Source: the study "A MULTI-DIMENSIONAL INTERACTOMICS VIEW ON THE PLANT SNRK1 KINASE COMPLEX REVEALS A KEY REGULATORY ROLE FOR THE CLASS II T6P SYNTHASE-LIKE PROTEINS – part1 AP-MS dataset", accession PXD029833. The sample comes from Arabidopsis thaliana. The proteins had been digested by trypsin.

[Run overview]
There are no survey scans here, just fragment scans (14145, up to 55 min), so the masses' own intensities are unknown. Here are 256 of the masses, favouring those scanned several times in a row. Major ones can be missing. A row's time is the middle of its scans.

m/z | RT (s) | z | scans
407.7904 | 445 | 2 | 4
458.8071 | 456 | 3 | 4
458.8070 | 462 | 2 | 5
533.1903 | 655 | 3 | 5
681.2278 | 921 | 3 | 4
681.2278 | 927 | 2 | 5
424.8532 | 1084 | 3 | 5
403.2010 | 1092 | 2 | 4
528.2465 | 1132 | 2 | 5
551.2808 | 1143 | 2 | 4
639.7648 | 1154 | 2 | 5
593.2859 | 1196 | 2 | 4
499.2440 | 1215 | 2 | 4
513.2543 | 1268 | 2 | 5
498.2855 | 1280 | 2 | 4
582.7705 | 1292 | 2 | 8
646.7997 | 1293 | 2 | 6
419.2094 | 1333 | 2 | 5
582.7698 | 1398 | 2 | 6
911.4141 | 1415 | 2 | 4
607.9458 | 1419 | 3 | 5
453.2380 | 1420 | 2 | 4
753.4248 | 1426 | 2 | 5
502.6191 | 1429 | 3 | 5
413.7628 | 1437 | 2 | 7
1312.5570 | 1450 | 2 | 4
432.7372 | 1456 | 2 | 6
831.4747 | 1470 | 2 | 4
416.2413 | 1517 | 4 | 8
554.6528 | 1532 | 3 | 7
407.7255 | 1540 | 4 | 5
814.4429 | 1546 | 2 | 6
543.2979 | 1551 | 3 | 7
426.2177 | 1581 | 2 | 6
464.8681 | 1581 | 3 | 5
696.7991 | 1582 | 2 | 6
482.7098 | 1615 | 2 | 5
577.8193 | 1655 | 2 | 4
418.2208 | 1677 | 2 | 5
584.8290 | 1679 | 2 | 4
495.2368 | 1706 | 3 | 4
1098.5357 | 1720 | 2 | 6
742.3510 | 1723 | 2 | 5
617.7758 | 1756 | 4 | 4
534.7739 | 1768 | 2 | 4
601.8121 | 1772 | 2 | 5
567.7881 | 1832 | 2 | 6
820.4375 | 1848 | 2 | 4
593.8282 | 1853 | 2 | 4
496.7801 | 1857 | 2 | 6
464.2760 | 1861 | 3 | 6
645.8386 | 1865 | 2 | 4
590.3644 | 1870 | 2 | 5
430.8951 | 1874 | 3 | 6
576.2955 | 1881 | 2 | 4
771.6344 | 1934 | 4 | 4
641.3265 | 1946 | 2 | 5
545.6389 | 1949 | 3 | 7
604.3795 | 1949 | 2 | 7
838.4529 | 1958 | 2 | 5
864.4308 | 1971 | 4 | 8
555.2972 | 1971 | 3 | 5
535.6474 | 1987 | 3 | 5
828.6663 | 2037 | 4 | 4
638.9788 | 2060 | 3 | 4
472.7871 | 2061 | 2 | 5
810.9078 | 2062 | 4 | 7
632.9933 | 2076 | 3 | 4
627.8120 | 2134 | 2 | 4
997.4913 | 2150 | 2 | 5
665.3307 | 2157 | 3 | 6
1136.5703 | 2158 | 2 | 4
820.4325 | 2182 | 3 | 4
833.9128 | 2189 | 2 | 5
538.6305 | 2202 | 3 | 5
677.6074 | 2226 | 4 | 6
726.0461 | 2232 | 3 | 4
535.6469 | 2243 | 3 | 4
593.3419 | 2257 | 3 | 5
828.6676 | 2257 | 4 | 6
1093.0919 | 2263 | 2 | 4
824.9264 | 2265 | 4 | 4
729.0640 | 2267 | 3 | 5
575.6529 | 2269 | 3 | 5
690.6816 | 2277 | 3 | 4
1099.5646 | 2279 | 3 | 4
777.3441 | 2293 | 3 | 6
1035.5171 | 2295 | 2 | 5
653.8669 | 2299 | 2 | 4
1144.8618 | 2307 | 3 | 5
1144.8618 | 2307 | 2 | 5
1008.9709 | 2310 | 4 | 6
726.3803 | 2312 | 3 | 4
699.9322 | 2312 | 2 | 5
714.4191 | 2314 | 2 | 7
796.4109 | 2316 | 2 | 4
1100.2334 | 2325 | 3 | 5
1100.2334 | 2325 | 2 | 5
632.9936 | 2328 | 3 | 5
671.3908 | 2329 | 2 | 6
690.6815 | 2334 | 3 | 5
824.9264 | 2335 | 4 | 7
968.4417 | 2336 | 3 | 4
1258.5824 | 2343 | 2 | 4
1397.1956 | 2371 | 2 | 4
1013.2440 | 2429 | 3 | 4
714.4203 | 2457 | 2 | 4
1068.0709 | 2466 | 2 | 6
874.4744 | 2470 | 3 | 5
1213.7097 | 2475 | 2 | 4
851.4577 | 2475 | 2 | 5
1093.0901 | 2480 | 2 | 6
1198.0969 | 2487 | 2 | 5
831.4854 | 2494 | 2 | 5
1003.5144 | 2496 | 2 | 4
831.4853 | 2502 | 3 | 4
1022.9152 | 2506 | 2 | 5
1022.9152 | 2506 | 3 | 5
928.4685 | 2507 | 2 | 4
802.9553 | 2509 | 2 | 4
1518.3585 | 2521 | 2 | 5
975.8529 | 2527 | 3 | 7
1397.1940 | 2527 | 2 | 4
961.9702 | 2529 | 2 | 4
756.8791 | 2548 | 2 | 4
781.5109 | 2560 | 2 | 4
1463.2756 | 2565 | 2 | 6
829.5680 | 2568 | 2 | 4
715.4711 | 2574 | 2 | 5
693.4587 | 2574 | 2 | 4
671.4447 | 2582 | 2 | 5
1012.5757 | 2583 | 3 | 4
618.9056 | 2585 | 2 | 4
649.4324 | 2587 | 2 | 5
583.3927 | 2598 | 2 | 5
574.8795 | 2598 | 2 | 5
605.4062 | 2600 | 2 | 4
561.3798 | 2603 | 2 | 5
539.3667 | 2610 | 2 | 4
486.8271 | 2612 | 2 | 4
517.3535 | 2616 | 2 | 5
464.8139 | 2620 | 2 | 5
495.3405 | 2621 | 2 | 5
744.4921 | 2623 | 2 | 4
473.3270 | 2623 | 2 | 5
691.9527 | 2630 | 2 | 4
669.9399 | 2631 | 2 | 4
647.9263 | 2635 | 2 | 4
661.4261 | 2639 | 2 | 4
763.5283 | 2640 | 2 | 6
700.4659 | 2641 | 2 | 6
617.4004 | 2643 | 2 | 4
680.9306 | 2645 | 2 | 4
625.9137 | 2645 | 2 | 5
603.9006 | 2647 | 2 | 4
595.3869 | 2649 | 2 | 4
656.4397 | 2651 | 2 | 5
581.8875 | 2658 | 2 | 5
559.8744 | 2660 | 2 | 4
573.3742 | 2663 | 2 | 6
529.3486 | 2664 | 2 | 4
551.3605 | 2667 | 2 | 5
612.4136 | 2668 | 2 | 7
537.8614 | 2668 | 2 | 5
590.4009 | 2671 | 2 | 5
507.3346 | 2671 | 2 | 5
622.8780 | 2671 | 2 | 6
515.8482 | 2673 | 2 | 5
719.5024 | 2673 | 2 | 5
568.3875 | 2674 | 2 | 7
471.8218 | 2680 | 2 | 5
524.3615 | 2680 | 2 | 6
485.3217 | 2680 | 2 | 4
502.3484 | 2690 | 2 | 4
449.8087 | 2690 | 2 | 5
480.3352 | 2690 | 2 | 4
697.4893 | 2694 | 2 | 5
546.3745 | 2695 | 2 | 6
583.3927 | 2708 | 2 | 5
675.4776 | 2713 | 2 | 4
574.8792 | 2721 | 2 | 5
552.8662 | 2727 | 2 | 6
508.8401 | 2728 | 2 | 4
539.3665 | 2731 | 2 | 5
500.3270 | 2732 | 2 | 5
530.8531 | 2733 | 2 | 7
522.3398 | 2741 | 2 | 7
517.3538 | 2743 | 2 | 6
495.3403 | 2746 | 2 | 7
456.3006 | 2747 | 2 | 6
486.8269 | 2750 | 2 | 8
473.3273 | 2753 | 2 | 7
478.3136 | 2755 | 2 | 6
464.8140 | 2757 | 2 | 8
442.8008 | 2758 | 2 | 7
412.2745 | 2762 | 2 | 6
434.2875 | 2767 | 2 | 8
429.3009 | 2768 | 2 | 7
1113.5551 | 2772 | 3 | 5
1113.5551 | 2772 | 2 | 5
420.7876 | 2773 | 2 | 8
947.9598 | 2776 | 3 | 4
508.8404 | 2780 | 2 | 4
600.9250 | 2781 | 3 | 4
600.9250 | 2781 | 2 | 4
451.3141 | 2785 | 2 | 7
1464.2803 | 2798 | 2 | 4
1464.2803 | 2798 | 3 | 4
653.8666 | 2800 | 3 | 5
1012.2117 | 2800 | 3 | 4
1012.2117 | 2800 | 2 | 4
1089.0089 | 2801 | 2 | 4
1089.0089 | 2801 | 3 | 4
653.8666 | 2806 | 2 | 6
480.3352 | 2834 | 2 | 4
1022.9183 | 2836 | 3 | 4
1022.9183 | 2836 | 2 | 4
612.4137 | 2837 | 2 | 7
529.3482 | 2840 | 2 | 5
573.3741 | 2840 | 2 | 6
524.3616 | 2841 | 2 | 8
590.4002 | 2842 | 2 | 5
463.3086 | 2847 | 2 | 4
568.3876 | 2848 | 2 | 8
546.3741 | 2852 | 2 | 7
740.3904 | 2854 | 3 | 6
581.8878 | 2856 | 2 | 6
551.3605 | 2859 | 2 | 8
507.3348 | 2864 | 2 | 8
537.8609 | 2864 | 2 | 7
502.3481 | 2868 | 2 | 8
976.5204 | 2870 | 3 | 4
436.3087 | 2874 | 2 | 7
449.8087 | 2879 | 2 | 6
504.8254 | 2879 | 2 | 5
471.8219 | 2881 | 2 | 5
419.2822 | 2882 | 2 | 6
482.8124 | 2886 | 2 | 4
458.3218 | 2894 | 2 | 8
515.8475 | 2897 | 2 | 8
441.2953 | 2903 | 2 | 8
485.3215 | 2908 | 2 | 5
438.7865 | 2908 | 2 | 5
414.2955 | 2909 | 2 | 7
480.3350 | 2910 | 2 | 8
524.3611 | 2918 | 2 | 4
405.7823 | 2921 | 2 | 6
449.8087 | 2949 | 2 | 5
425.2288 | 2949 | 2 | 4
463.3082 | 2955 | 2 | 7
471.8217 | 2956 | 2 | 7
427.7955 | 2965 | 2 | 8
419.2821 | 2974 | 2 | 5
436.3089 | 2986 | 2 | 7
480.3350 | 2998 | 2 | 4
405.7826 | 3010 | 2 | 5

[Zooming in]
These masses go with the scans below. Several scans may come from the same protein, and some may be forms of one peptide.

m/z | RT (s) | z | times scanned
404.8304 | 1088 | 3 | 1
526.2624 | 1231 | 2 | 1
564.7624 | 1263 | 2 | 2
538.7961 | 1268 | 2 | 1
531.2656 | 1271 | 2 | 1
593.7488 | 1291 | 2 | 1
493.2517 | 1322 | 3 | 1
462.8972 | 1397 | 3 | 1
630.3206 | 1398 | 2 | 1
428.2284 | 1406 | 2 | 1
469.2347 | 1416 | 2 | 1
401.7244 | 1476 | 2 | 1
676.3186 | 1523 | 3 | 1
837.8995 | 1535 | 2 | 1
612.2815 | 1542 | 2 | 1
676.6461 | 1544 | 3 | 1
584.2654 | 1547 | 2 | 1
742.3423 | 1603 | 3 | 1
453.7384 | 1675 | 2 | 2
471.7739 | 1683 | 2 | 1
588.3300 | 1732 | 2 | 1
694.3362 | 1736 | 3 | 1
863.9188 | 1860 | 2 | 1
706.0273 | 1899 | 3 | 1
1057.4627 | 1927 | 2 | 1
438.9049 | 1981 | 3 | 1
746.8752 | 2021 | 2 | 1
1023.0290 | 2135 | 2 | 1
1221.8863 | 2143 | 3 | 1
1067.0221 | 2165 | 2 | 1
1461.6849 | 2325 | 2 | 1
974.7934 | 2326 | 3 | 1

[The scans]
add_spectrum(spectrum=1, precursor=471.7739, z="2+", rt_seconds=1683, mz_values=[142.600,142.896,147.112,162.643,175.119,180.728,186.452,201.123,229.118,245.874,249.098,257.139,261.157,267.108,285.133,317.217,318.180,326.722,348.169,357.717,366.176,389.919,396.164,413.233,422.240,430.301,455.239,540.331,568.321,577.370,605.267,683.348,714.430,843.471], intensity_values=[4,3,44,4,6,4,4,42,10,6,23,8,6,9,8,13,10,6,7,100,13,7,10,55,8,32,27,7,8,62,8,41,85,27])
Assigned peaks: y6²⁺ = 357.72; y6 = 714.43; y5 = 577.37; y7-H2O²⁺ = 413.23; y1 = 147.11; a2 = 201.12; b6 = 683.35; y4 = 430.30; y7 = 843.47; internal HFLG = 455.24; internal EH-H2O = 249.10; y3 = 317.22; b3 = 366.18; b2 = 229.12; internal FLG = 318.18; internal EH = 267.11; internal HF = 285.13; internal HF-CO = 257.14; y7²⁺ = 422.24; b3-H2O = 348.17; internal FL = 261.16
Proposed peptide: VEHFLGIK
Reliability: very high, 99%
Protein: SART-1 family protein DOT2 (DOT2, Q9LFE0)

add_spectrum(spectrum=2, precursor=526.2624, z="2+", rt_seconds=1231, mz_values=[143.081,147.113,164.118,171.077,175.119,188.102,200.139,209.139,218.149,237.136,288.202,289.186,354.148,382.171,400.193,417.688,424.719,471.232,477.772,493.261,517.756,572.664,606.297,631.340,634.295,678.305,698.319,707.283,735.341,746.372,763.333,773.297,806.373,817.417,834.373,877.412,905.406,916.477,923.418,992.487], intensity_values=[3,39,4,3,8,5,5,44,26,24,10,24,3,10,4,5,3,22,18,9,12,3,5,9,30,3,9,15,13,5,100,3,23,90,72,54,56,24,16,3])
Assigned peaks: b6 = 763.33; b7 = 834.37; b8 = 905.41; a8 = 877.41; y1 = 147.11; b5 = 634.30; y2 = 218.15; y3 = 289.19; a7 = 806.37; b4 = 471.23; a6 = 735.34; b6²⁺ = 382.17; b7²⁺ = 417.69; y2-H2O = 200.14; a5 = 606.30; b3 = 400.19; internal AA = 143.08
Proposed peptide: RNEAYEAAK
Reliability: very high, 99%
Protein: SART-1 family protein DOT2 (DOT2, Q9LFE0)

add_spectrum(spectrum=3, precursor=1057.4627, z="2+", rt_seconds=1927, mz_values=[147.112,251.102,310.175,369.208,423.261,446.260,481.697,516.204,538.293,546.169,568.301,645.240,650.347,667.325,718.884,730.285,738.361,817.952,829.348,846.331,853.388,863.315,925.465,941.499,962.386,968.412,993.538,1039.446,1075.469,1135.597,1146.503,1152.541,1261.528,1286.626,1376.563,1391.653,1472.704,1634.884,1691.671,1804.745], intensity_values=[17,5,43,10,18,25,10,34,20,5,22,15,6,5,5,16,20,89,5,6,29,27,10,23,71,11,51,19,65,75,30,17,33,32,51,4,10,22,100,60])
Assigned peaks: b15 = 1691.67; b8 = 962.39; b9 = 1075.47; b16 = 1804.75; b12 = 1376.56; y2 = 310.18; b4 = 516.20; b11 = 1261.53; b10 = 1146.50; y7 = 853.39; b7 = 863.32; y4 = 538.29; y6 = 738.36; y9 = 1039.45; y3 = 423.26; y10 = 1152.54; y1 = 147.11; b5 = 645.24; y8 = 968.41; b15²⁺ = 846.33; y5 = 667.33
Proposed peptide: RDEDESMVLADDAEDLYK
Reliability: very high, 99%
Protein: SART-1 family protein DOT2 (DOT2, Q9LFE0)

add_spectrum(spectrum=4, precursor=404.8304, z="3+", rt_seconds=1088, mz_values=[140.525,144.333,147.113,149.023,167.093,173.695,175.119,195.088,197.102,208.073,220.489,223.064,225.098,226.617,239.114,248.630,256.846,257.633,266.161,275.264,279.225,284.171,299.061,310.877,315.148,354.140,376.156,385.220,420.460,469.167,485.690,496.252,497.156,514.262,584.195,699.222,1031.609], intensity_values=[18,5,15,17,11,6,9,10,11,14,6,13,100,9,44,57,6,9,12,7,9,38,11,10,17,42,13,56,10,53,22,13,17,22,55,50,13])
Assigned peaks: b2 = 225.10; y4-H2O²⁺ = 248.63; y3 = 385.22; b5 = 584.20; b4 = 469.17; b6 = 699.22; internal TH = 239.11; b3 = 354.14; y2 = 284.17; y4 = 514.26; y8-H2O²⁺ = 485.69; y5²⁺ = 315.15; y1 = 147.11; y4-H2O = 496.25; y2-H2O = 266.16; a2 = 197.10; y4²⁺ = 257.63
Proposed peptide: SHEDDDETHK
Reliability: very high, 99%
Protein: SART-1 family protein DOT2 (DOT2, Q9LFE0)

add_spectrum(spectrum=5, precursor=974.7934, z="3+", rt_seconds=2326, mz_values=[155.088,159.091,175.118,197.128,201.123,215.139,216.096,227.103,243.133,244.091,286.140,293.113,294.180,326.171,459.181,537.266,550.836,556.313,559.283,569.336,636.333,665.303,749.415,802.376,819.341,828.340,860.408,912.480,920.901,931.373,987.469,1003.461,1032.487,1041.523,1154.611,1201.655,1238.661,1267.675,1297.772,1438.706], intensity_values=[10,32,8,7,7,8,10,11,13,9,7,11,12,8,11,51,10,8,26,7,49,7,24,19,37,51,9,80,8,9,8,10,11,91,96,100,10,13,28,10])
Assigned peaks: y9 = 1154.61; y8 = 1041.52; y7 = 912.48; y4 = 537.27; y5 = 636.33; y6 = 749.42; b8-H2O = 802.38; internal LE = 243.13; y2 = 294.18; internal EY = 293.11; b5 = 459.18; internal TN = 216.10; internal NE = 244.09; internal TL = 215.14; internal TL-H2O = 197.13
Proposed peptide: ATNGDTFLGGEDFDNTLLEYLVNEFK
Reliability: high, 90%
Protein: Heat shock 70 kDa protein 9, mitochondrial (HSP70-9, Q8GUM2)

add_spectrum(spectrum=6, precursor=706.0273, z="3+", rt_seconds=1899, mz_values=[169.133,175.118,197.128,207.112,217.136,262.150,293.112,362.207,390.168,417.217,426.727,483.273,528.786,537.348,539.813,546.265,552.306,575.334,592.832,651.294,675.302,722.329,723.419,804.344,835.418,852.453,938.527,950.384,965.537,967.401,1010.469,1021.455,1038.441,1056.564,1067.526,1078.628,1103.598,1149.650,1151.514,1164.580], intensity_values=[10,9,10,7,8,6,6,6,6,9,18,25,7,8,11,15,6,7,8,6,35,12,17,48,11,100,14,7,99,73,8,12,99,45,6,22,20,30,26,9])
Assigned peaks: b8 = 852.45; b9 = 965.54; y8 = 1038.44; y7 = 967.40; y6 = 804.34; y5 = 675.30; b11 = 1149.65; y9 = 1151.51; b9²⁺ = 483.27; b10 = 1078.63; b8²⁺ = 426.73; b7 = 723.42; y4 = 546.27; b8-NH3 = 835.42; b10²⁺ = 539.81; internal VP-CO = 169.13; internal VP = 197.13; y1 = 175.12; y3 = 417.22; b5 = 537.35; b11²⁺ = 575.33; y7-NH3 = 950.38; internal YE = 293.11; b7²⁺ = 362.21
Proposed peptide: RVPLAGEELIAYEEEQNR
Reliability: very high, 99%
Protein: Cleavage and polyadenylation specificity factor subunit 2 (CPSF100, Q9LKF9)

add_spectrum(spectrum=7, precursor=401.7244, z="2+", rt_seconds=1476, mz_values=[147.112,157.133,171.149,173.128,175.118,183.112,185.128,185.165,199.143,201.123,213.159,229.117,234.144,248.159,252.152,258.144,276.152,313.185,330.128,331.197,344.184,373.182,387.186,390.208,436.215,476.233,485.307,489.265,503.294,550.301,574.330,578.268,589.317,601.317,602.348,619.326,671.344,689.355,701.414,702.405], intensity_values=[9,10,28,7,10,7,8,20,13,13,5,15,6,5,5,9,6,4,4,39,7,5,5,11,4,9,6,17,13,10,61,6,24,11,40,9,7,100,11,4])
Assigned peaks: y6 = 689.36; y5 = 574.33; b2 = 229.12; a2 = 201.12; y4 = 503.29; y3 = 390.21; internal AL-CO = 157.13; y1 = 175.12; internal AL = 185.13; y6-H2O = 671.34; y3-NH3 = 373.18; y4²⁺ = 252.15
Proposed peptide: IDALNTR
Reliability: high, 95%
Protein: F2J6.11 protein (F2J6.11, Q9MA70)

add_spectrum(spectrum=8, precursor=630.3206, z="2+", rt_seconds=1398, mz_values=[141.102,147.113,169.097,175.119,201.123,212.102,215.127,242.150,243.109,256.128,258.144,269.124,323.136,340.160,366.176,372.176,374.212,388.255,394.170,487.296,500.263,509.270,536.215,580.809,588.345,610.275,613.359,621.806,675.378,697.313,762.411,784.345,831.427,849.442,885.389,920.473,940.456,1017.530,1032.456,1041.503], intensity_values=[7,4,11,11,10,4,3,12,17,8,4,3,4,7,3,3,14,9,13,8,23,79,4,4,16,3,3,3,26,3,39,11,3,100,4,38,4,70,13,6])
Assigned peaks: y8 = 849.44; y10²⁺ = 509.27; y10 = 1017.53; y7 = 762.41; y9 = 920.47; y6 = 675.38; y10-H2O²⁺ = 500.26; b3 = 243.11; y5 = 588.35; y3 = 374.21; b5-NH3 = 394.17; y1 = 175.12; internal PA = 169.10; y4 = 487.30; internal PAS = 256.13; internal PA-CO = 141.10; b4 = 340.16; b4-NH3 = 323.14; internal NP = 212.10; y8-H2O = 831.43; precursor-NH3²⁺ = 621.81; internal GNP = 269.12
Proposed peptide: AGNPASSSTLAQR
Reliability: very high, 99%
Protein: hypothetical protein (AN1_LOCUS11365, A0A654FDI6)

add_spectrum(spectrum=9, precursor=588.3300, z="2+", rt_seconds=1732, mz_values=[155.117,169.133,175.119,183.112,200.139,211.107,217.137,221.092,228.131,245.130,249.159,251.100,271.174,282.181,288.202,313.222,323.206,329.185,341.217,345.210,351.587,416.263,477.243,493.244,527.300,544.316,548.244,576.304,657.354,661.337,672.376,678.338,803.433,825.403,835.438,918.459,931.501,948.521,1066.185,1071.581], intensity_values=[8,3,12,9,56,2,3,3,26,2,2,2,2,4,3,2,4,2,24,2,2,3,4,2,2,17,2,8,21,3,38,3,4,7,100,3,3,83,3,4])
Assigned peaks: y6 = 835.44; y7 = 948.52; a2 = 200.14; y5 = 672.38; b2 = 228.13; b3 = 341.22; y4 = 544.32; y1 = 175.12; b3-H2O = 323.21; y7-NH3 = 931.50; y2 = 288.20; y3 = 416.26; internal YQQQ = 548.24; y2-NH3 = 271.17; a3 = 313.22; b2-NH3 = 211.11
Proposed peptide: NLLYQQQLR
Reliability: very high, 99%
Protein: GYF domain-containing protein (At1g24300, F4I983)

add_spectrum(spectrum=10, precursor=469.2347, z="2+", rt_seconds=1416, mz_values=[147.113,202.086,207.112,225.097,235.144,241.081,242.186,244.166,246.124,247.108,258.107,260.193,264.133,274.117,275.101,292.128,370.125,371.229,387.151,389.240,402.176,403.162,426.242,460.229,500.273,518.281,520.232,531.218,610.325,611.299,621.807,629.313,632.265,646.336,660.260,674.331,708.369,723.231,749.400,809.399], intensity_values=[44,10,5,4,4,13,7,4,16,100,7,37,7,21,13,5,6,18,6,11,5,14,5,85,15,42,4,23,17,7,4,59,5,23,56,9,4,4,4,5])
Assigned peaks: precursor-H2O²⁺ = 460.23; y5-NH3 = 629.31; b5-H2O = 660.26; y1 = 147.11; y4 = 518.28; y2 = 260.19; b4-H2O = 531.22; y5 = 646.34; b2-H2O = 274.12; y3-H2O = 371.23; y4-H2O = 500.27; b3-NH3 = 403.16; b2-NH3 = 275.10; y3 = 389.24; y2-H2O = 242.19; internal QE = 258.11; a2 = 264.13; internal QEE = 387.15; b3-H2O = 402.18; y6 = 809.40; b2 = 292.13
Proposed peptide: QYQEELK
Reliability: very high, 99%
Protein: SART-1 family protein DOT2 (DOT2, Q9LFE0)

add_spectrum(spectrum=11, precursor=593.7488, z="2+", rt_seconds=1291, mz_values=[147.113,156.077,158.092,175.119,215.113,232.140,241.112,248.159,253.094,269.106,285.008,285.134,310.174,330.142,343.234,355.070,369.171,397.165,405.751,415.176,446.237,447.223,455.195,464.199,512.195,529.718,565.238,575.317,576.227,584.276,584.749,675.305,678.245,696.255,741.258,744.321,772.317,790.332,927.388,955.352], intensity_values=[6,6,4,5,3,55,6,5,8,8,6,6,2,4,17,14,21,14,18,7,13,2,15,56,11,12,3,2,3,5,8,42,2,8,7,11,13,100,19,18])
Assigned peaks: y8 = 790.33; y9²⁺ = 464.20; y2 = 232.14; y7 = 675.31; a4 = 369.17; y9 = 927.39; b10 = 955.35; y9-H2O²⁺ = 455.20; b4 = 397.17; y8-H2O = 772.32; y4 = 446.24; y10²⁺ = 529.72; b5 = 512.20; internal MH = 269.11; internal HN[+0.9840] = 253.09; b8 = 741.26; internal MH-CO = 241.11; y1 = 175.12; y3-NH3 = 330.14; y1-NH3 = 158.09; y2-NH3 = 215.11; y11²⁺ = 565.24
Proposed peptide: GAMHN[+0.9840]GGDVDGR
Reliability: very high, 99%
Protein: Cleavage and polyadenylation specificity factor subunit 2 (CPSF100, Q9LKF9)

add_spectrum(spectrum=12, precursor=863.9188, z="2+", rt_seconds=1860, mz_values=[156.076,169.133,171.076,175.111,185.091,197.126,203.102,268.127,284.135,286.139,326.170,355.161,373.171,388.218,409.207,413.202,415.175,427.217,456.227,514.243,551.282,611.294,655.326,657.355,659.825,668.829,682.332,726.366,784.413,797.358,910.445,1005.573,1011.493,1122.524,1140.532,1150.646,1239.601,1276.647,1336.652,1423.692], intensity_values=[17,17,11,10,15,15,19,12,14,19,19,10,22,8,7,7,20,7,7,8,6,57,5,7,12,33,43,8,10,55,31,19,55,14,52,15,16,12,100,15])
Assigned peaks: y13 = 1336.65; y6 = 611.29; y8 = 797.36; y10 = 1011.49; y11 = 1140.53; y7 = 682.33; y13²⁺ = 668.83; y9 = 910.45; b4-H2O = 373.17; y4 = 415.18; internal PVE = 326.17; b3-H2O = 286.14; b2 = 203.10; internal PV-CO = 169.13; y1 = 156.08; y12 = 1239.60; y14 = 1423.69; b2-H2O = 185.09; internal PV = 197.13; y3 = 284.14; y11-H2O = 1122.52; y13-H2O²⁺ = 659.83; y5 = 514.24; internal PVET = 427.22; internal SPVE = 413.20; internal PVMGA = 456.23; internal PVETID = 655.33
Proposed peptide: TTTSPVETIDAPVMGAH
Reliability: very high, 99%
Protein: La-related protein 1A (LARP1A, Q940X9)

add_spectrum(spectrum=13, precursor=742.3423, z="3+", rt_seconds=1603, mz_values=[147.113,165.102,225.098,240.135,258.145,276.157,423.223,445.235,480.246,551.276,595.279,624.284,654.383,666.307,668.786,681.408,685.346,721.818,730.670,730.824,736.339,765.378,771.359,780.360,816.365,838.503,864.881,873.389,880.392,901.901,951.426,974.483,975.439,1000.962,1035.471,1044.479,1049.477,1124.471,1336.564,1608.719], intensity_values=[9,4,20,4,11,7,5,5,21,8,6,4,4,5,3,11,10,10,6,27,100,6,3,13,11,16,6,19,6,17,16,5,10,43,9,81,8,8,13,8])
Assigned peaks: precursor-H2O³⁺ = 736.34; y19²⁺ = 1044.48; y18²⁺ = 1000.96; b13²⁺ = 730.82; y4 = 480.25; b2 = 225.10; b16²⁺ = 873.39; b17²⁺ = 901.90; y17²⁺ = 951.43; b14²⁺ = 780.36; y12 = 1336.56; y15²⁺ = 816.37; y2-H2O = 258.15; b13-H2O²⁺ = 721.82; b18²⁺ = 975.44; y1 = 147.11; y19-H2O²⁺ = 1035.47; b10²⁺ = 551.28; y10 = 1124.47; y2 = 276.16; y7 = 765.38; y5 = 595.28; b16-NH3²⁺ = 864.88; b8²⁺ = 445.24; y6 = 666.31; y3 = 423.22; y12²⁺ = 668.79; b14-H2O²⁺ = 771.36
Proposed peptide: HSVNRPPTPDEDDVADGFEK
Reliability: very high, 99%
Protein: Transcription and mRNA export factor ENY2 (ENY2, Q6NQ54)

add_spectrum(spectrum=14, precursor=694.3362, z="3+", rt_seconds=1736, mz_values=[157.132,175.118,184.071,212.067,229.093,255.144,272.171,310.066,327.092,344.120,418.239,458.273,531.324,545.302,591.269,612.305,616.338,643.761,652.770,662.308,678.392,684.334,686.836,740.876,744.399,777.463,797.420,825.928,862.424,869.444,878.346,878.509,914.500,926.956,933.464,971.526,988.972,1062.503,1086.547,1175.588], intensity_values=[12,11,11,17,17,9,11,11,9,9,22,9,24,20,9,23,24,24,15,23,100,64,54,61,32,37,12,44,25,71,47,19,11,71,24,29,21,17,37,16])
Assigned peaks: y19²⁺ = 869.44; y20²⁺ = 926.96; y15²⁺ = 684.33; y16²⁺ = 740.88; y18²⁺ = 825.93; y12 = 1086.55; y8 = 744.40; y11 = 971.53; y6 = 616.34; y13²⁺ = 612.31; y5 = 545.30; b2 = 229.09; b2-NH3 = 212.07; y17²⁺ = 797.42; y10 = 914.50; y1 = 175.12; y2 = 272.17; y2-NH3 = 255.14; b3-NH3 = 327.09; y4 = 458.27; b3 = 344.12
Proposed peptide: NNDSGLLGSHN[+0.9840]GGLGAASSVPR
Reliability: very high, 99%
Protein: GYF domain-containing protein (At1g24300, F4I983)

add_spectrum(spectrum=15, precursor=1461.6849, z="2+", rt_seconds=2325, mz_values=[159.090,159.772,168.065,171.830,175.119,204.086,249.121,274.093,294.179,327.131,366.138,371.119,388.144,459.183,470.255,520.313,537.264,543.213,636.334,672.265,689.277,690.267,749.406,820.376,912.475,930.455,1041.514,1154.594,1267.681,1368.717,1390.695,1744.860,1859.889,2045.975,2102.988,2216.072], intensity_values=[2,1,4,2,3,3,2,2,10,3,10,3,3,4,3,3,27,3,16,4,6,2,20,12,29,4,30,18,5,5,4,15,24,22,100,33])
The same neutral mass as scan 5, in a different charge state and at about the same time. The peaks in common include scan 5's b5, y2, y4, y5, y6, y7, y8 and y9.
Assigned peaks: y18 = 2102.99; y19 = 2216.07; y8 = 1041.51; y7 = 912.48; y4 = 537.26; y15 = 1859.89; y17 = 2045.98; y6 = 749.41; y9 = 1154.59; y5 = 636.33; y14 = 1744.86; b8 = 820.38; y2 = 294.18; b7-H2O = 689.28; y10 = 1267.68; y11 = 1368.72; b5 = 459.18; y15²⁺ = 930.46; b6-NH3 = 543.21; internal TNGD = 388.14; b4-NH3 = 327.13; internal TF = 249.12; b7-NH3 = 690.27
Proposed peptide: ATNGDTFLGGEDFDNTLLEYLVNEFK
Reliability: very high, 99%
Protein: Heat shock 70 kDa protein 9, mitochondrial (HSP70-9, Q8GUM2)

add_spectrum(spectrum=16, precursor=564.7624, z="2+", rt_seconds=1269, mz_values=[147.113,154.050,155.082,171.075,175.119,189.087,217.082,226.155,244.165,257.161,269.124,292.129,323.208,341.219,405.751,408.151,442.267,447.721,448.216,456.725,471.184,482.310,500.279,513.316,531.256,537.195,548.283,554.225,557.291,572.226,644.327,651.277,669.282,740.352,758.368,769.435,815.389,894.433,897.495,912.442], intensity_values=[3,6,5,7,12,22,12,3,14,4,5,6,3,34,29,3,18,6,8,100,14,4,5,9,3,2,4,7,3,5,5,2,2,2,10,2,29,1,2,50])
Assigned peaks: y9²⁺ = 456.73; y9 = 912.44; y3 = 341.22; y8 = 815.39; a2 = 189.09; y4 = 442.27; y2 = 244.17; internal PGNSD = 471.18; b2 = 217.08; y7 = 758.37; y9-NH3²⁺ = 448.22; b6-H2O = 554.23; y9-H2O²⁺ = 447.72; b6 = 572.23; y6 = 644.33; internal PG = 155.08; internal PGN = 269.12; y3-H2O = 323.21; y1 = 147.11; y2-H2O = 226.16; y5 = 557.29; y7-H2O = 740.35; y9-H2O = 894.43
Proposed peptide: SEPGNSDTPPK
Reliability: very high, 99%
Protein: SART-1 family protein DOT2 (DOT2, Q9LFE0)

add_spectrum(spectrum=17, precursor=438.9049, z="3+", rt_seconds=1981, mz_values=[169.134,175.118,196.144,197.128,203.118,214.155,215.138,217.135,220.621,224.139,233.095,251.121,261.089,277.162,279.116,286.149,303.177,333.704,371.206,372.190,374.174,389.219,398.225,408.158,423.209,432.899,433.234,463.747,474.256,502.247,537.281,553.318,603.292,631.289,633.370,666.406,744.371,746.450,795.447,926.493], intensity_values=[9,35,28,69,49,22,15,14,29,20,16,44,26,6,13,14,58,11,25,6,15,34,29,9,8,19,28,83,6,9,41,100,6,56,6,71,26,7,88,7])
Assigned peaks: y4 = 553.32; y6 = 795.45; y7²⁺ = 463.75; y5 = 666.41; y2 = 303.18; b5-H2O = 631.29; internal FM-CO = 251.12; y8²⁺ = 537.28; y1 = 175.12; b3 = 389.22; y6²⁺ = 398.23; y3²⁺ = 220.62; precursor-NH3³⁺ = 433.23; internal ME = 261.09; b6-H2O = 744.37; b3-H2O = 371.21; a2 = 214.16; b2-H2O = 224.14; precursor-H2O³⁺ = 432.90; internal ME-CO = 233.10; internal MEL = 374.17; y2-NH3 = 286.15; internal FM = 279.12; y5²⁺ = 333.70; b4-H2O = 502.25; internal FME = 408.16; y3-NH3 = 423.21; y7 = 926.49; b3-NH3 = 372.19; y4²⁺ = 277.16
Proposed peptide: QLFMELLHQR
Reliability: very high, 99%
Protein: GYF domain-containing protein (At1g24300, F4I983)

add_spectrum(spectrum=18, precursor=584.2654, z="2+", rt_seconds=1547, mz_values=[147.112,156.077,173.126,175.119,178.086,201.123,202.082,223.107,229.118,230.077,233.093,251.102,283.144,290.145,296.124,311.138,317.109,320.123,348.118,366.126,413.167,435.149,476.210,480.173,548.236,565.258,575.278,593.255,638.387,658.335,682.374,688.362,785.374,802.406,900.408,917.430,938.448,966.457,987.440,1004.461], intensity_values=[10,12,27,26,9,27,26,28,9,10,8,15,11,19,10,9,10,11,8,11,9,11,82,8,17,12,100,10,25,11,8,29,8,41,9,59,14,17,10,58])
Assigned peaks: y5 = 575.28; y4 = 476.21; y8 = 917.43; y9 = 1004.46; y7 = 802.41; y6 = 688.36; a2 = 223.11; y1 = 175.12; internal DN-CO = 202.08; y2 = 290.15; b2 = 251.10; a5 = 565.26; b3 = 366.13; y9-NH3 = 987.44; internal SDN = 317.11; b5 = 593.26; internal DN = 230.08; y8-NH3 = 900.41; b2-H2O = 233.09; y7-NH3 = 785.37; b3-H2O = 348.12; b4 = 480.17
Proposed peptide: YSDNLVGEDR
Reliability: very high, 99%
Protein: GYF domain-containing protein (At1g24300, F4I983)

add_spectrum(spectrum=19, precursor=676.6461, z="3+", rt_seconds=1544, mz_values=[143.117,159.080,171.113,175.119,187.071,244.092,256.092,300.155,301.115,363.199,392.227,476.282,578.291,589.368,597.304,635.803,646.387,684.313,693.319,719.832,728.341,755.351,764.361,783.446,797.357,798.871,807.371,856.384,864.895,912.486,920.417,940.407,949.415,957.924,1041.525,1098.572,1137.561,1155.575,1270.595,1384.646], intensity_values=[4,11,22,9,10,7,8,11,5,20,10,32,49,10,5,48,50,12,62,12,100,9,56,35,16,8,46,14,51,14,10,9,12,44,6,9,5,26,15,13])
Assigned peaks: y14²⁺ = 728.34; y17²⁺ = 864.90; y6 = 646.39; y11²⁺ = 578.29; y12²⁺ = 635.80; y16²⁺ = 807.37; y19²⁺ = 957.92; y7 = 783.45; y4 = 476.28; y11 = 1155.58; b2 = 171.11; y3 = 363.20; y12 = 1270.60; y8 = 912.49; y17-NH3²⁺ = 856.38; y13 = 1384.65; y13-NH3²⁺ = 684.31; y14-NH3²⁺ = 719.83; y19-NH3²⁺ = 949.42; b3 = 300.16; internal GE = 187.07; y7²⁺ = 392.23; y5 = 589.37; y18-H2O²⁺ = 920.42; y1 = 175.12; y15-NH3²⁺ = 755.35; y16-NH3²⁺ = 798.87; internal GGE = 244.09; y9 = 1041.53; y11-H2O = 1137.56; internal AND = 301.12; a2 = 143.12
Proposed peptide: LGEN[+0.9840]SAANDGGEEHGIITSR
Reliability: high, 90%
Close rivals: LGENSAAN[+0.9840]DGGEEHGIITSR [very low, 5%]
Protein: La-related protein 1A (LARP1A, Q940X9)

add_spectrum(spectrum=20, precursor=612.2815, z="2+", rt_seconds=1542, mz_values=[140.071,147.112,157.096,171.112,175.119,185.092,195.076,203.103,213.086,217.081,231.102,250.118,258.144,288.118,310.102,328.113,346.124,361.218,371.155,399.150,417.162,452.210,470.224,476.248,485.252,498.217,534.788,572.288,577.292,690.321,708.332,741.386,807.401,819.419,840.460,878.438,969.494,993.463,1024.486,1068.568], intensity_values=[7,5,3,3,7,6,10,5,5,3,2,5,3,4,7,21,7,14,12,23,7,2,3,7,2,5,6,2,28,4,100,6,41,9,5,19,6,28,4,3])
Assigned peaks: y6 = 708.33; y7 = 807.40; y9 = 993.46; y5 = 577.29; b4-H2O = 399.15; b3-H2O = 328.11; y8 = 878.44; y3 = 361.22; b3 = 346.12; y4 = 476.25; y1 = 175.12; b4 = 417.16; b2-H2O = 213.09; a2 = 203.10; b5-H2O = 498.22; y6-H2O = 690.32; internal TDA = 288.12; internal AV = 171.11; internal TD = 217.08
Proposed peptide: ETDAVMTDSVR
Reliability: very high, 99%
Protein: Diacylglycerol O-acyltransferase 3 (DGAT3, Q9C5W0)

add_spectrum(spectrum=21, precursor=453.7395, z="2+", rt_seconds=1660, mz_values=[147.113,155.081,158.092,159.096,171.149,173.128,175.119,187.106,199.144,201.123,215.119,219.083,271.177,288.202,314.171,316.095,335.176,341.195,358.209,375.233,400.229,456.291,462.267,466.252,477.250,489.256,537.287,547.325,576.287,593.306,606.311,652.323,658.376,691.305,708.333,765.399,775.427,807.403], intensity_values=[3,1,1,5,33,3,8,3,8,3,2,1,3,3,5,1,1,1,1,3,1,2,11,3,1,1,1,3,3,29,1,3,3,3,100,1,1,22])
Assigned peaks: y6 = 708.33; a2 = 171.15; y5 = 593.31; y7 = 807.40; y4 = 462.27; b2 = 199.14; y1 = 175.12; b3 = 314.17; internal SL-CO = 173.13; y2 = 288.20; y6-NH3 = 691.31; internal SL = 201.12; y3 = 375.23; y2-NH3 = 271.18; y3-NH3 = 358.21; y1-NH3 = 158.09
Proposed peptide: VVDMSSLR
Reliability: very high, 99%
Protein: Diacylglycerol O-acyltransferase 3 (DGAT3, Q9C5W0)

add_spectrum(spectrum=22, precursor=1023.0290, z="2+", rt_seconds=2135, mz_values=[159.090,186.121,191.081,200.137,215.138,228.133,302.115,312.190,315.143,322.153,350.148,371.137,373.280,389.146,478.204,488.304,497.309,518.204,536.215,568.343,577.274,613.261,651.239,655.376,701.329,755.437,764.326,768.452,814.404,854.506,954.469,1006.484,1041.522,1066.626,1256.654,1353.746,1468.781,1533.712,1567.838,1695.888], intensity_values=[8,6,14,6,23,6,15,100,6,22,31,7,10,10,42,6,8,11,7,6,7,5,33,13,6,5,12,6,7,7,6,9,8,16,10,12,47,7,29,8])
Assigned peaks: y3 = 312.19; y15 = 1468.78; b3 = 478.20; b2 = 350.15; y16 = 1567.84; y2 = 215.14; a2 = 322.15; y11 = 1066.63; y7 = 655.38; y14 = 1353.75; y17 = 1695.89; imm W = 159.09; y5 = 497.31; b4 = 577.27; internal GK = 186.12; internal WQ = 315.14; internal QV = 228.13; y6 = 568.34; internal QV-CO = 200.14; y8 = 768.45
Proposed peptide: YWQVN[+0.9840]GMVGQLLSAGKPPV
Reliability: very high, 98%
Protein: Mitochondrial import inner membrane translocase subunit TIM10 (TIM10, Q9ZW33)

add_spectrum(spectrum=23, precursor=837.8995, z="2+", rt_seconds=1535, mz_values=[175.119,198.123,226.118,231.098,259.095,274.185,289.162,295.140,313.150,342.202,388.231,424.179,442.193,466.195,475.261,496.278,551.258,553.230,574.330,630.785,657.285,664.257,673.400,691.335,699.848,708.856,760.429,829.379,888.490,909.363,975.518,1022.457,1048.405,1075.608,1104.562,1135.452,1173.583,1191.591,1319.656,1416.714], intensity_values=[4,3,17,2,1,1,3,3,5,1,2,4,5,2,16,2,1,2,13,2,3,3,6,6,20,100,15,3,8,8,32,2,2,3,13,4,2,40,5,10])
Assigned peaks: y13²⁺ = 708.86; y11 = 1191.59; y9 = 975.52; y13-H2O²⁺ = 699.85; internal PQ = 226.12; y4 = 475.26; y7 = 760.43; y5 = 574.33; y10 = 1104.56; y13 = 1416.71; y8 = 888.49; y6 = 673.40; internal EPQS = 442.19; internal PQS = 313.15; y12 = 1319.66; y1 = 175.12; precursor-NH3²⁺ = 829.38; internal PQSESQ = 657.29; internal PQ-CO = 198.12; internal PQS-H2O = 295.14; a2 = 231.10; b5-H2O = 553.23; y3 = 388.23; b4-H2O = 466.20; y11-H2O = 1173.58; y2 = 274.19; b2 = 259.10
Proposed peptide: EEPQSESQSVVSNVR
Reliability: very high, 99%
Protein: GYF domain-containing protein (At1g24300, F4I983)

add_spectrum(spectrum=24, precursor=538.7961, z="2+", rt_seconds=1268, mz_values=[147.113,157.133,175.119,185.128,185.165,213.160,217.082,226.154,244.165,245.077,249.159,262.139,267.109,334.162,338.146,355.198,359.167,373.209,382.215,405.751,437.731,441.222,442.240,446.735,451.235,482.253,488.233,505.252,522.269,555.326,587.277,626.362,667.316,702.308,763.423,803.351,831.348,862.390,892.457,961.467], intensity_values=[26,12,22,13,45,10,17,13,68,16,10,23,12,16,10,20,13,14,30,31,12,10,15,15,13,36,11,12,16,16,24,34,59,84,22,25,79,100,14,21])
Assigned peaks: y9²⁺ = 482.25; y6 = 626.36; y7²⁺ = 382.22; y1 = 147.11; y7 = 763.42; b5 = 522.27; y5 = 555.33; y4 = 442.24; y8²⁺ = 446.74; y8 = 892.46; y7-H2O²⁺ = 373.21; b4 = 451.24; b2 = 185.13; a2 = 157.13; y8-H2O²⁺ = 437.73; internal AEH = 338.15
Proposed peptide: IAEHALTGHK
Reliability: very high, 99%
Protein: SNF1-related protein kinase catalytic subunit alpha KIN10 (KIN10, Q38997)
Likely also present: RSDIDDEPK (2+, m/z 537.76): y2 = 244.17; b3 = 359.17; y4 = 488.23; b5 = 587.28; b6 = 702.31; b7 = 831.35

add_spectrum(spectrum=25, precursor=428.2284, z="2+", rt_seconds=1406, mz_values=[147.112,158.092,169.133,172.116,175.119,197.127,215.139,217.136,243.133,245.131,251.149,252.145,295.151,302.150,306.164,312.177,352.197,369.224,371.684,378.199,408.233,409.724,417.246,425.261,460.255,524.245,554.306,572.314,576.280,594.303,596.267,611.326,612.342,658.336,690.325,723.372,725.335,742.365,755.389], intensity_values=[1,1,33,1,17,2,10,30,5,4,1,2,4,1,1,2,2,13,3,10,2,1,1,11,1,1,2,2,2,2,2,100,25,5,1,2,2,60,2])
Assigned peaks: y5 = 611.33; y6 = 742.37; a2 = 217.14; y1 = 175.12; y3 = 425.26; internal EI-CO = 215.14; internal EI = 243.13; y2-NH3 = 295.15; b2 = 245.13; y6²⁺ = 371.68; y2 = 312.18; y4 = 554.31; y5-NH3 = 594.30; y6-NH3 = 725.34; y3-NH3 = 408.23; y1-NH3 = 158.09; y5²⁺ = 306.16; internal IH = 251.15; b3 = 302.15
Proposed peptide: IMGEIHR
Reliability: low, 50%
Close rivals: LMGEIHR [low, 50%]
Protein: GYF domain-containing protein (At1g24300, F4I983)

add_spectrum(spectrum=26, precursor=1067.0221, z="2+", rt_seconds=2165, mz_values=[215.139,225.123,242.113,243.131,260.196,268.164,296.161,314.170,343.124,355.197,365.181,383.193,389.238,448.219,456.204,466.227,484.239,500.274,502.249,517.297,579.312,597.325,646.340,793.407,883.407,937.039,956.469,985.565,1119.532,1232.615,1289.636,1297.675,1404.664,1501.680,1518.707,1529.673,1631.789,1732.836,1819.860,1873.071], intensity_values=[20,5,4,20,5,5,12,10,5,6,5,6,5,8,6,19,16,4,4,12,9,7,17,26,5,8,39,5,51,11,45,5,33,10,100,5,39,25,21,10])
Assigned peaks: y12 = 1518.71; y8 = 1119.53; y10 = 1289.64; y13 = 1631.79; y7 = 956.47; y11 = 1404.66; y6 = 793.41; y14 = 1732.84; y15 = 1819.86; a2 = 215.14; b2 = 243.13; y5 = 646.34; b5-H2O = 484.24; y4 = 517.30; b3-H2O = 296.16; y9 = 1232.62; b3 = 314.17; y12-NH3 = 1501.68; b6-H2O = 597.33; b4-H2O = 383.19; y2 = 260.20; y3 = 389.24; b2-H2O = 225.12; b9-H2O = 883.41; y4-NH3 = 500.27; b5 = 502.25
Proposed peptide: ELASTINDGLYYFEQELK
Reliability: very high, 99%
Protein: La-related protein 1A (LARP1A, Q940X9)

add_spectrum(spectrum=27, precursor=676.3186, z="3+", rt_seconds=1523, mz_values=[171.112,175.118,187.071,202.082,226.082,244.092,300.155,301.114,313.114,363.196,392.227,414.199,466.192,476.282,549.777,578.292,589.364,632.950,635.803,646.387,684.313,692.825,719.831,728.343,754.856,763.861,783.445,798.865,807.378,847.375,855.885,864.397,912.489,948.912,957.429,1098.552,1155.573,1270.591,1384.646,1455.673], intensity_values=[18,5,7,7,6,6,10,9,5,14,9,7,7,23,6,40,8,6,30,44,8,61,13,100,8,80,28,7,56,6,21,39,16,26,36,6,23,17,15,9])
Against scan 19, the neutral mass is about 0.98 Da lighter. Recurring here: that scan's y8, y11, y11²⁺, y12, y12²⁺, y13, y14²⁺ and y16²⁺. Moved by the same mass, divided by the ion's charge: scan 19's y17²⁺ to 864.40, y19²⁺ to 957.43.
Assigned peaks: y14²⁺ = 728.34; y15²⁺ = 763.86; y13²⁺ = 692.83; y16²⁺ = 807.38; y6 = 646.39; y11²⁺ = 578.29; y17²⁺ = 864.40; y19²⁺ = 957.43; y12²⁺ = 635.80; y7 = 783.45; y19-NH3²⁺ = 948.91; y4 = 476.28; y11 = 1155.57; y17-NH3²⁺ = 855.89; b2 = 171.11; y12 = 1270.59; y8 = 912.49; y13 = 1384.65; y3 = 363.20; y14-NH3²⁺ = 719.83; b3 = 300.16; internal GEN = 301.11; y7²⁺ = 392.23; y14 = 1455.67; y5 = 589.36; y15-H2O²⁺ = 754.86; y13-NH3²⁺ = 684.31; internal GE = 187.07; b4 = 414.20; y16-NH3²⁺ = 798.87; internal NS = 202.08; y10 = 1098.55; y10²⁺ = 549.78; internal EN = 244.09; internal EN-H2O = 226.08; y1 = 175.12
Proposed peptide: LGENSAANDGGEEHGIITSR
Reliability: very high, 99%
Protein: La-related protein 1A (LARP1A, Q940X9)

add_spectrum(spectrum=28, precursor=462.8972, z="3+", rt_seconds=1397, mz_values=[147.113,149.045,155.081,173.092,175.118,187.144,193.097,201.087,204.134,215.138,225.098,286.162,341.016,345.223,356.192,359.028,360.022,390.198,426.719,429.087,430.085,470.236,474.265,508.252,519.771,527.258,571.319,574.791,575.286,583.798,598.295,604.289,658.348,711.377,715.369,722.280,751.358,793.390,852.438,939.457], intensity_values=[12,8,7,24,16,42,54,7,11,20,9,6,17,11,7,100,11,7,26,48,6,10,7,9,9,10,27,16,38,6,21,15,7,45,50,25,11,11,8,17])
Assigned peaks: a2 = 193.10; y7 = 715.37; y11-NH3²⁺ = 575.29; y5 = 571.32; y8²⁺ = 426.72; y9 = 939.46; y11-H2O²⁺ = 574.79; y1 = 175.12; y3 = 345.22; y9²⁺ = 470.24; y10²⁺ = 519.77; y8 = 852.44; y6 = 658.35; y4 = 474.27; y11²⁺ = 583.80; y5²⁺ = 286.16
Proposed peptide: GYQVSHGSPEAVR
Reliability: very high, 99%
Protein: GYF domain-containing protein (At1g24300, F4I983)

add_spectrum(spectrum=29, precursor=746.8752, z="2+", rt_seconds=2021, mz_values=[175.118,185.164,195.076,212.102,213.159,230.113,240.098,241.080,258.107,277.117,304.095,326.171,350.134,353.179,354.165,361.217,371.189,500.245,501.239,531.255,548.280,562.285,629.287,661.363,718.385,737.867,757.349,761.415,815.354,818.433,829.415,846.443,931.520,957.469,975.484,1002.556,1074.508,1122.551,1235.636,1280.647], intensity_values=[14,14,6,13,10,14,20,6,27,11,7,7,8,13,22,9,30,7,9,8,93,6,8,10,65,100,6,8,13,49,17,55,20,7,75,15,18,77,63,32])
Assigned peaks: precursor-H2O²⁺ = 737.87; y4 = 548.28; y9 = 1122.55; y8 = 975.48; y6 = 718.39; y10 = 1235.64; y7 = 846.44; b3 = 371.19; b2 = 258.11; b3-NH3 = 354.17; b2-H2O = 240.10; y7-NH3 = 829.42; a2 = 230.11; y1 = 175.12; b3-H2O = 353.18; b7-NH3 = 815.35; internal FE = 277.12; y5 = 661.36; y4-NH3 = 531.26; b5-H2O = 629.29; y8-H2O = 957.47; b4-H2O = 500.25; b6-H2O = 757.35; b2-NH3 = 241.08
Proposed peptide: QELFEQGLPFER
Reliability: very high, 99%
Protein: GYF domain-containing protein (At1g24300, F4I983)

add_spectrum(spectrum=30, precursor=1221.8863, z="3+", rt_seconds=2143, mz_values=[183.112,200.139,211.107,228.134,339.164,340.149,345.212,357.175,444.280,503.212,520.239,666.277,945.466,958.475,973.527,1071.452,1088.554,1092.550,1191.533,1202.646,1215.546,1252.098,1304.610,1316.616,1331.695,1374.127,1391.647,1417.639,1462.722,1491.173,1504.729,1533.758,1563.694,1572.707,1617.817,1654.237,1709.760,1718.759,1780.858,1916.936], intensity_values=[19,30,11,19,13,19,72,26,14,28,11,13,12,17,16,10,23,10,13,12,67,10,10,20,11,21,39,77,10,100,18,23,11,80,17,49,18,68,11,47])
Assigned peaks: y25²⁺ = 1491.17; y26²⁺ = 1572.71; y24²⁺ = 1417.64; y3 = 345.21; y28²⁺ = 1718.76; y27²⁺ = 1654.24; y12 = 1391.65; a2 = 200.14; b4-NH3 = 503.21; b3 = 357.18; y23²⁺ = 1374.13; y22²⁺ = 1316.62; b2 = 228.13; b3-NH3 = 340.15; y13 = 1504.73; y28-H2O²⁺ = 1709.76; y14 = 1617.82; y4 = 444.28; y10 = 1191.53; b5-NH3 = 666.28; b3-H2O = 339.16; y8 = 945.47; b2-NH3 = 211.11; b4 = 520.24; y26-H2O²⁺ = 1563.69; y21²⁺ = 1252.10; b17-H2O²⁺ = 1071.45; y11 = 1304.61
Proposed peptide: QVEYYFSDENLENDHYLISLMDEEGWVPTK
Reliability: very high, 99%
Protein: La-related protein 1A (LARP1A, Q940X9)

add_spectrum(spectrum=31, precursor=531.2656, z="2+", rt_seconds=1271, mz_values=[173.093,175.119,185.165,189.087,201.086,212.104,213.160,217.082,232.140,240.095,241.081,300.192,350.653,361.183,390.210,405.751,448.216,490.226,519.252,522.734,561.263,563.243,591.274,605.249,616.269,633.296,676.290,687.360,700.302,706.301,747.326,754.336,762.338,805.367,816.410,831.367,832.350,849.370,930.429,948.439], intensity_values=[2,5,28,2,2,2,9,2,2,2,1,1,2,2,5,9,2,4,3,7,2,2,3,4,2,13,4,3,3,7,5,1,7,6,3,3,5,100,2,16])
Assigned peaks: y7 = 849.37; a2 = 185.17; y8 = 948.44; y5 = 633.30; b2 = 213.16; y6 = 762.34; y1 = 175.12; y7-NH3 = 832.35; y3 = 390.21; y4 = 519.25; y7-H2O = 831.37; internal SE-CO = 189.09; y5-NH3 = 616.27; internal SE = 217.08; y8-H2O = 930.43; b3 = 300.19
Proposed peptide: IVSENETNR
Reliability: very high, 99%
Protein: GYF domain-containing protein (At1g24300, F4I983)

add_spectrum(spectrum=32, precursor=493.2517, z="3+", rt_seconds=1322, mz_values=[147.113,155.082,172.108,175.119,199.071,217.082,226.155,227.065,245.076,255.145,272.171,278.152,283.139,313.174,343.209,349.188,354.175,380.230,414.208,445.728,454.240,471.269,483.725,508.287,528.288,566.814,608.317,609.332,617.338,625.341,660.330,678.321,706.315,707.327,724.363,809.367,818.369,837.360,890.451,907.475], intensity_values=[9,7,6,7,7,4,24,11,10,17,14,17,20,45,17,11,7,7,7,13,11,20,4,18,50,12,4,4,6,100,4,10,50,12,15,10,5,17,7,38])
Assigned peaks: y6 = 625.34; y5 = 528.29; y6²⁺ = 313.17; y9 = 907.48; internal PK = 226.16; y4 = 471.27; internal PGQ = 283.14; internal PKPGQ = 508.29; y2-NH3 = 255.15; y3 = 343.21; y2 = 272.17; y9-NH3²⁺ = 445.73; y11²⁺ = 566.81; b2-H2O = 227.07; y9²⁺ = 454.24; b2 = 245.08; internal PKPG = 380.23; b7-H2O²⁺ = 354.18; y1 = 175.12; y9-NH3 = 890.45; internal PG = 155.08; y3²⁺ = 172.11; y12²⁺ = 617.34; y6-NH3 = 608.32; a2 = 217.08
Proposed peptide: EDTPKPGQPGQAPR
Reliability: very high, 99%
Protein: Small ribosomal subunit protein eS26y (RPS26A, P49206) (or a close relative)

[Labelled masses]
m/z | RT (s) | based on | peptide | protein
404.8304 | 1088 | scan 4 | SHEDDDETHK | DOT2
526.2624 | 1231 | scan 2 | RNEAYEAAK | DOT2
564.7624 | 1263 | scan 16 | SEPGNSDTPPK | DOT2
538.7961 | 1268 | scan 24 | IAEHALTGHK | KIN10
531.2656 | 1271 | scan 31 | IVSENETNR | GYF domain-containing protein (F4I983)
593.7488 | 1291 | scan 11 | GAMHN[+0.9840]GGDVDGR | CPSF100
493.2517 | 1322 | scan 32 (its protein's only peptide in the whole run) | EDTPKPGQPGQAPR | RPS26A (or a close relative) (rests on one peptide)
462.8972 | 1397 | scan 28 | GYQVSHGSPEAVR | GYF domain-containing protein (F4I983)
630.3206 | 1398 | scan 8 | AGNPASSSTLAQR | hypothetical protein (A0A654FDI6)
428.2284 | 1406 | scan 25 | IMGEIHR (I or L uncertain) | GYF domain-containing protein (F4I983)
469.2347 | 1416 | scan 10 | QYQEELK | DOT2
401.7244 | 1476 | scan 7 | IDALNTR | F2J6.11
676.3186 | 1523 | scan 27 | LGENSAANDGGEEHGIITSR | LARP1A
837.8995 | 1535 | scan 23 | EEPQSESQSVVSNVR | GYF domain-containing protein (F4I983)
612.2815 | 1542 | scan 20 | ETDAVMTDSVR | DGAT3
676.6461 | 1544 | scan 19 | LGEN[+0.9840]SAANDGGEEHGIITSR (site uncertain) | LARP1A
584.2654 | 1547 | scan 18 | YSDNLVGEDR | GYF domain-containing protein (F4I983)
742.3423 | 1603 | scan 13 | HSVNRPPTPDEDDVADGFEK | ENY2
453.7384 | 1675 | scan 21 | VVDMSSLR | DGAT3
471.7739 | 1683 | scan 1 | VEHFLGIK | DOT2
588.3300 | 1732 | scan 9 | NLLYQQQLR | GYF domain-containing protein (F4I983)
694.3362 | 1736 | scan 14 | NNDSGLLGSHN[+0.9840]GGLGAASSVPR | GYF domain-containing protein (F4I983)
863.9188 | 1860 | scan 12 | TTTSPVETIDAPVMGAH | LARP1A
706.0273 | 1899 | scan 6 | RVPLAGEELIAYEEEQNR | CPSF100
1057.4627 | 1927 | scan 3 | RDEDESMVLADDAEDLYK | DOT2
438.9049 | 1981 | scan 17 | QLFMELLHQR | GYF domain-containing protein (F4I983)
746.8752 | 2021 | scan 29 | QELFEQGLPFER | GYF domain-containing protein (F4I983)
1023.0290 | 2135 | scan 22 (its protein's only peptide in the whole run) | YWQVN[+0.9840]GMVGQLLSAGKPPV | TIM10 (rests on one peptide)
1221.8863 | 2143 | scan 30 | QVEYYFSDENLENDHYLISLMDEEGWVPTK | LARP1A
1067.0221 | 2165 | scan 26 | ELASTINDGLYYFEQELK | LARP1A
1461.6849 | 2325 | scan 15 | ATNGDTFLGGEDFDNTLLEYLVNEFK | HSP70-9
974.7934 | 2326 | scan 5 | ATNGDTFLGGEDFDNTLLEYLVNEFK | HSP70-9

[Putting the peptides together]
- Scans 1, 2, 3, 4, 10 and 16: 6 peptides of SART-1 family protein DOT2 (DOT2, Q9LFE0). These scans cover residues 135-144, 298-306, 477-494, 723-729, 796-803 and 806-816 of its 820 residues.
- Scans 6 and 11: 2 peptides of Cleavage and polyadenylation specificity factor subunit 2 (CPSF100, Q9LKF9). These scans cover residues 382-399 and 498-509 of its 739 residues.
- Scans 9, 14, 17, 18, 23, 25, 28, 29 and 31: 9 peptides of GYF domain-containing protein (At1g24300, F4I983). These scans cover residues 82-90, 179-193, 383-404, 419-431, 1035-1055, 1176-1185, 1349-1358 and 1485-1491 of its 1495 residues.
- Scans 12, 19, 26, 27 and 30: 4 peptides of La-related protein 1A (LARP1A, Q940X9). These scans cover residues 30-46, 285-314, 509-526 and 556-575 of its 826 residues.
- Scans 20 and 21: 2 peptides of Diacylglycerol O-acyltransferase 3 (DGAT3, Q9C5W0). These scans cover residues 183-190 and 313-323 of its 360 residues.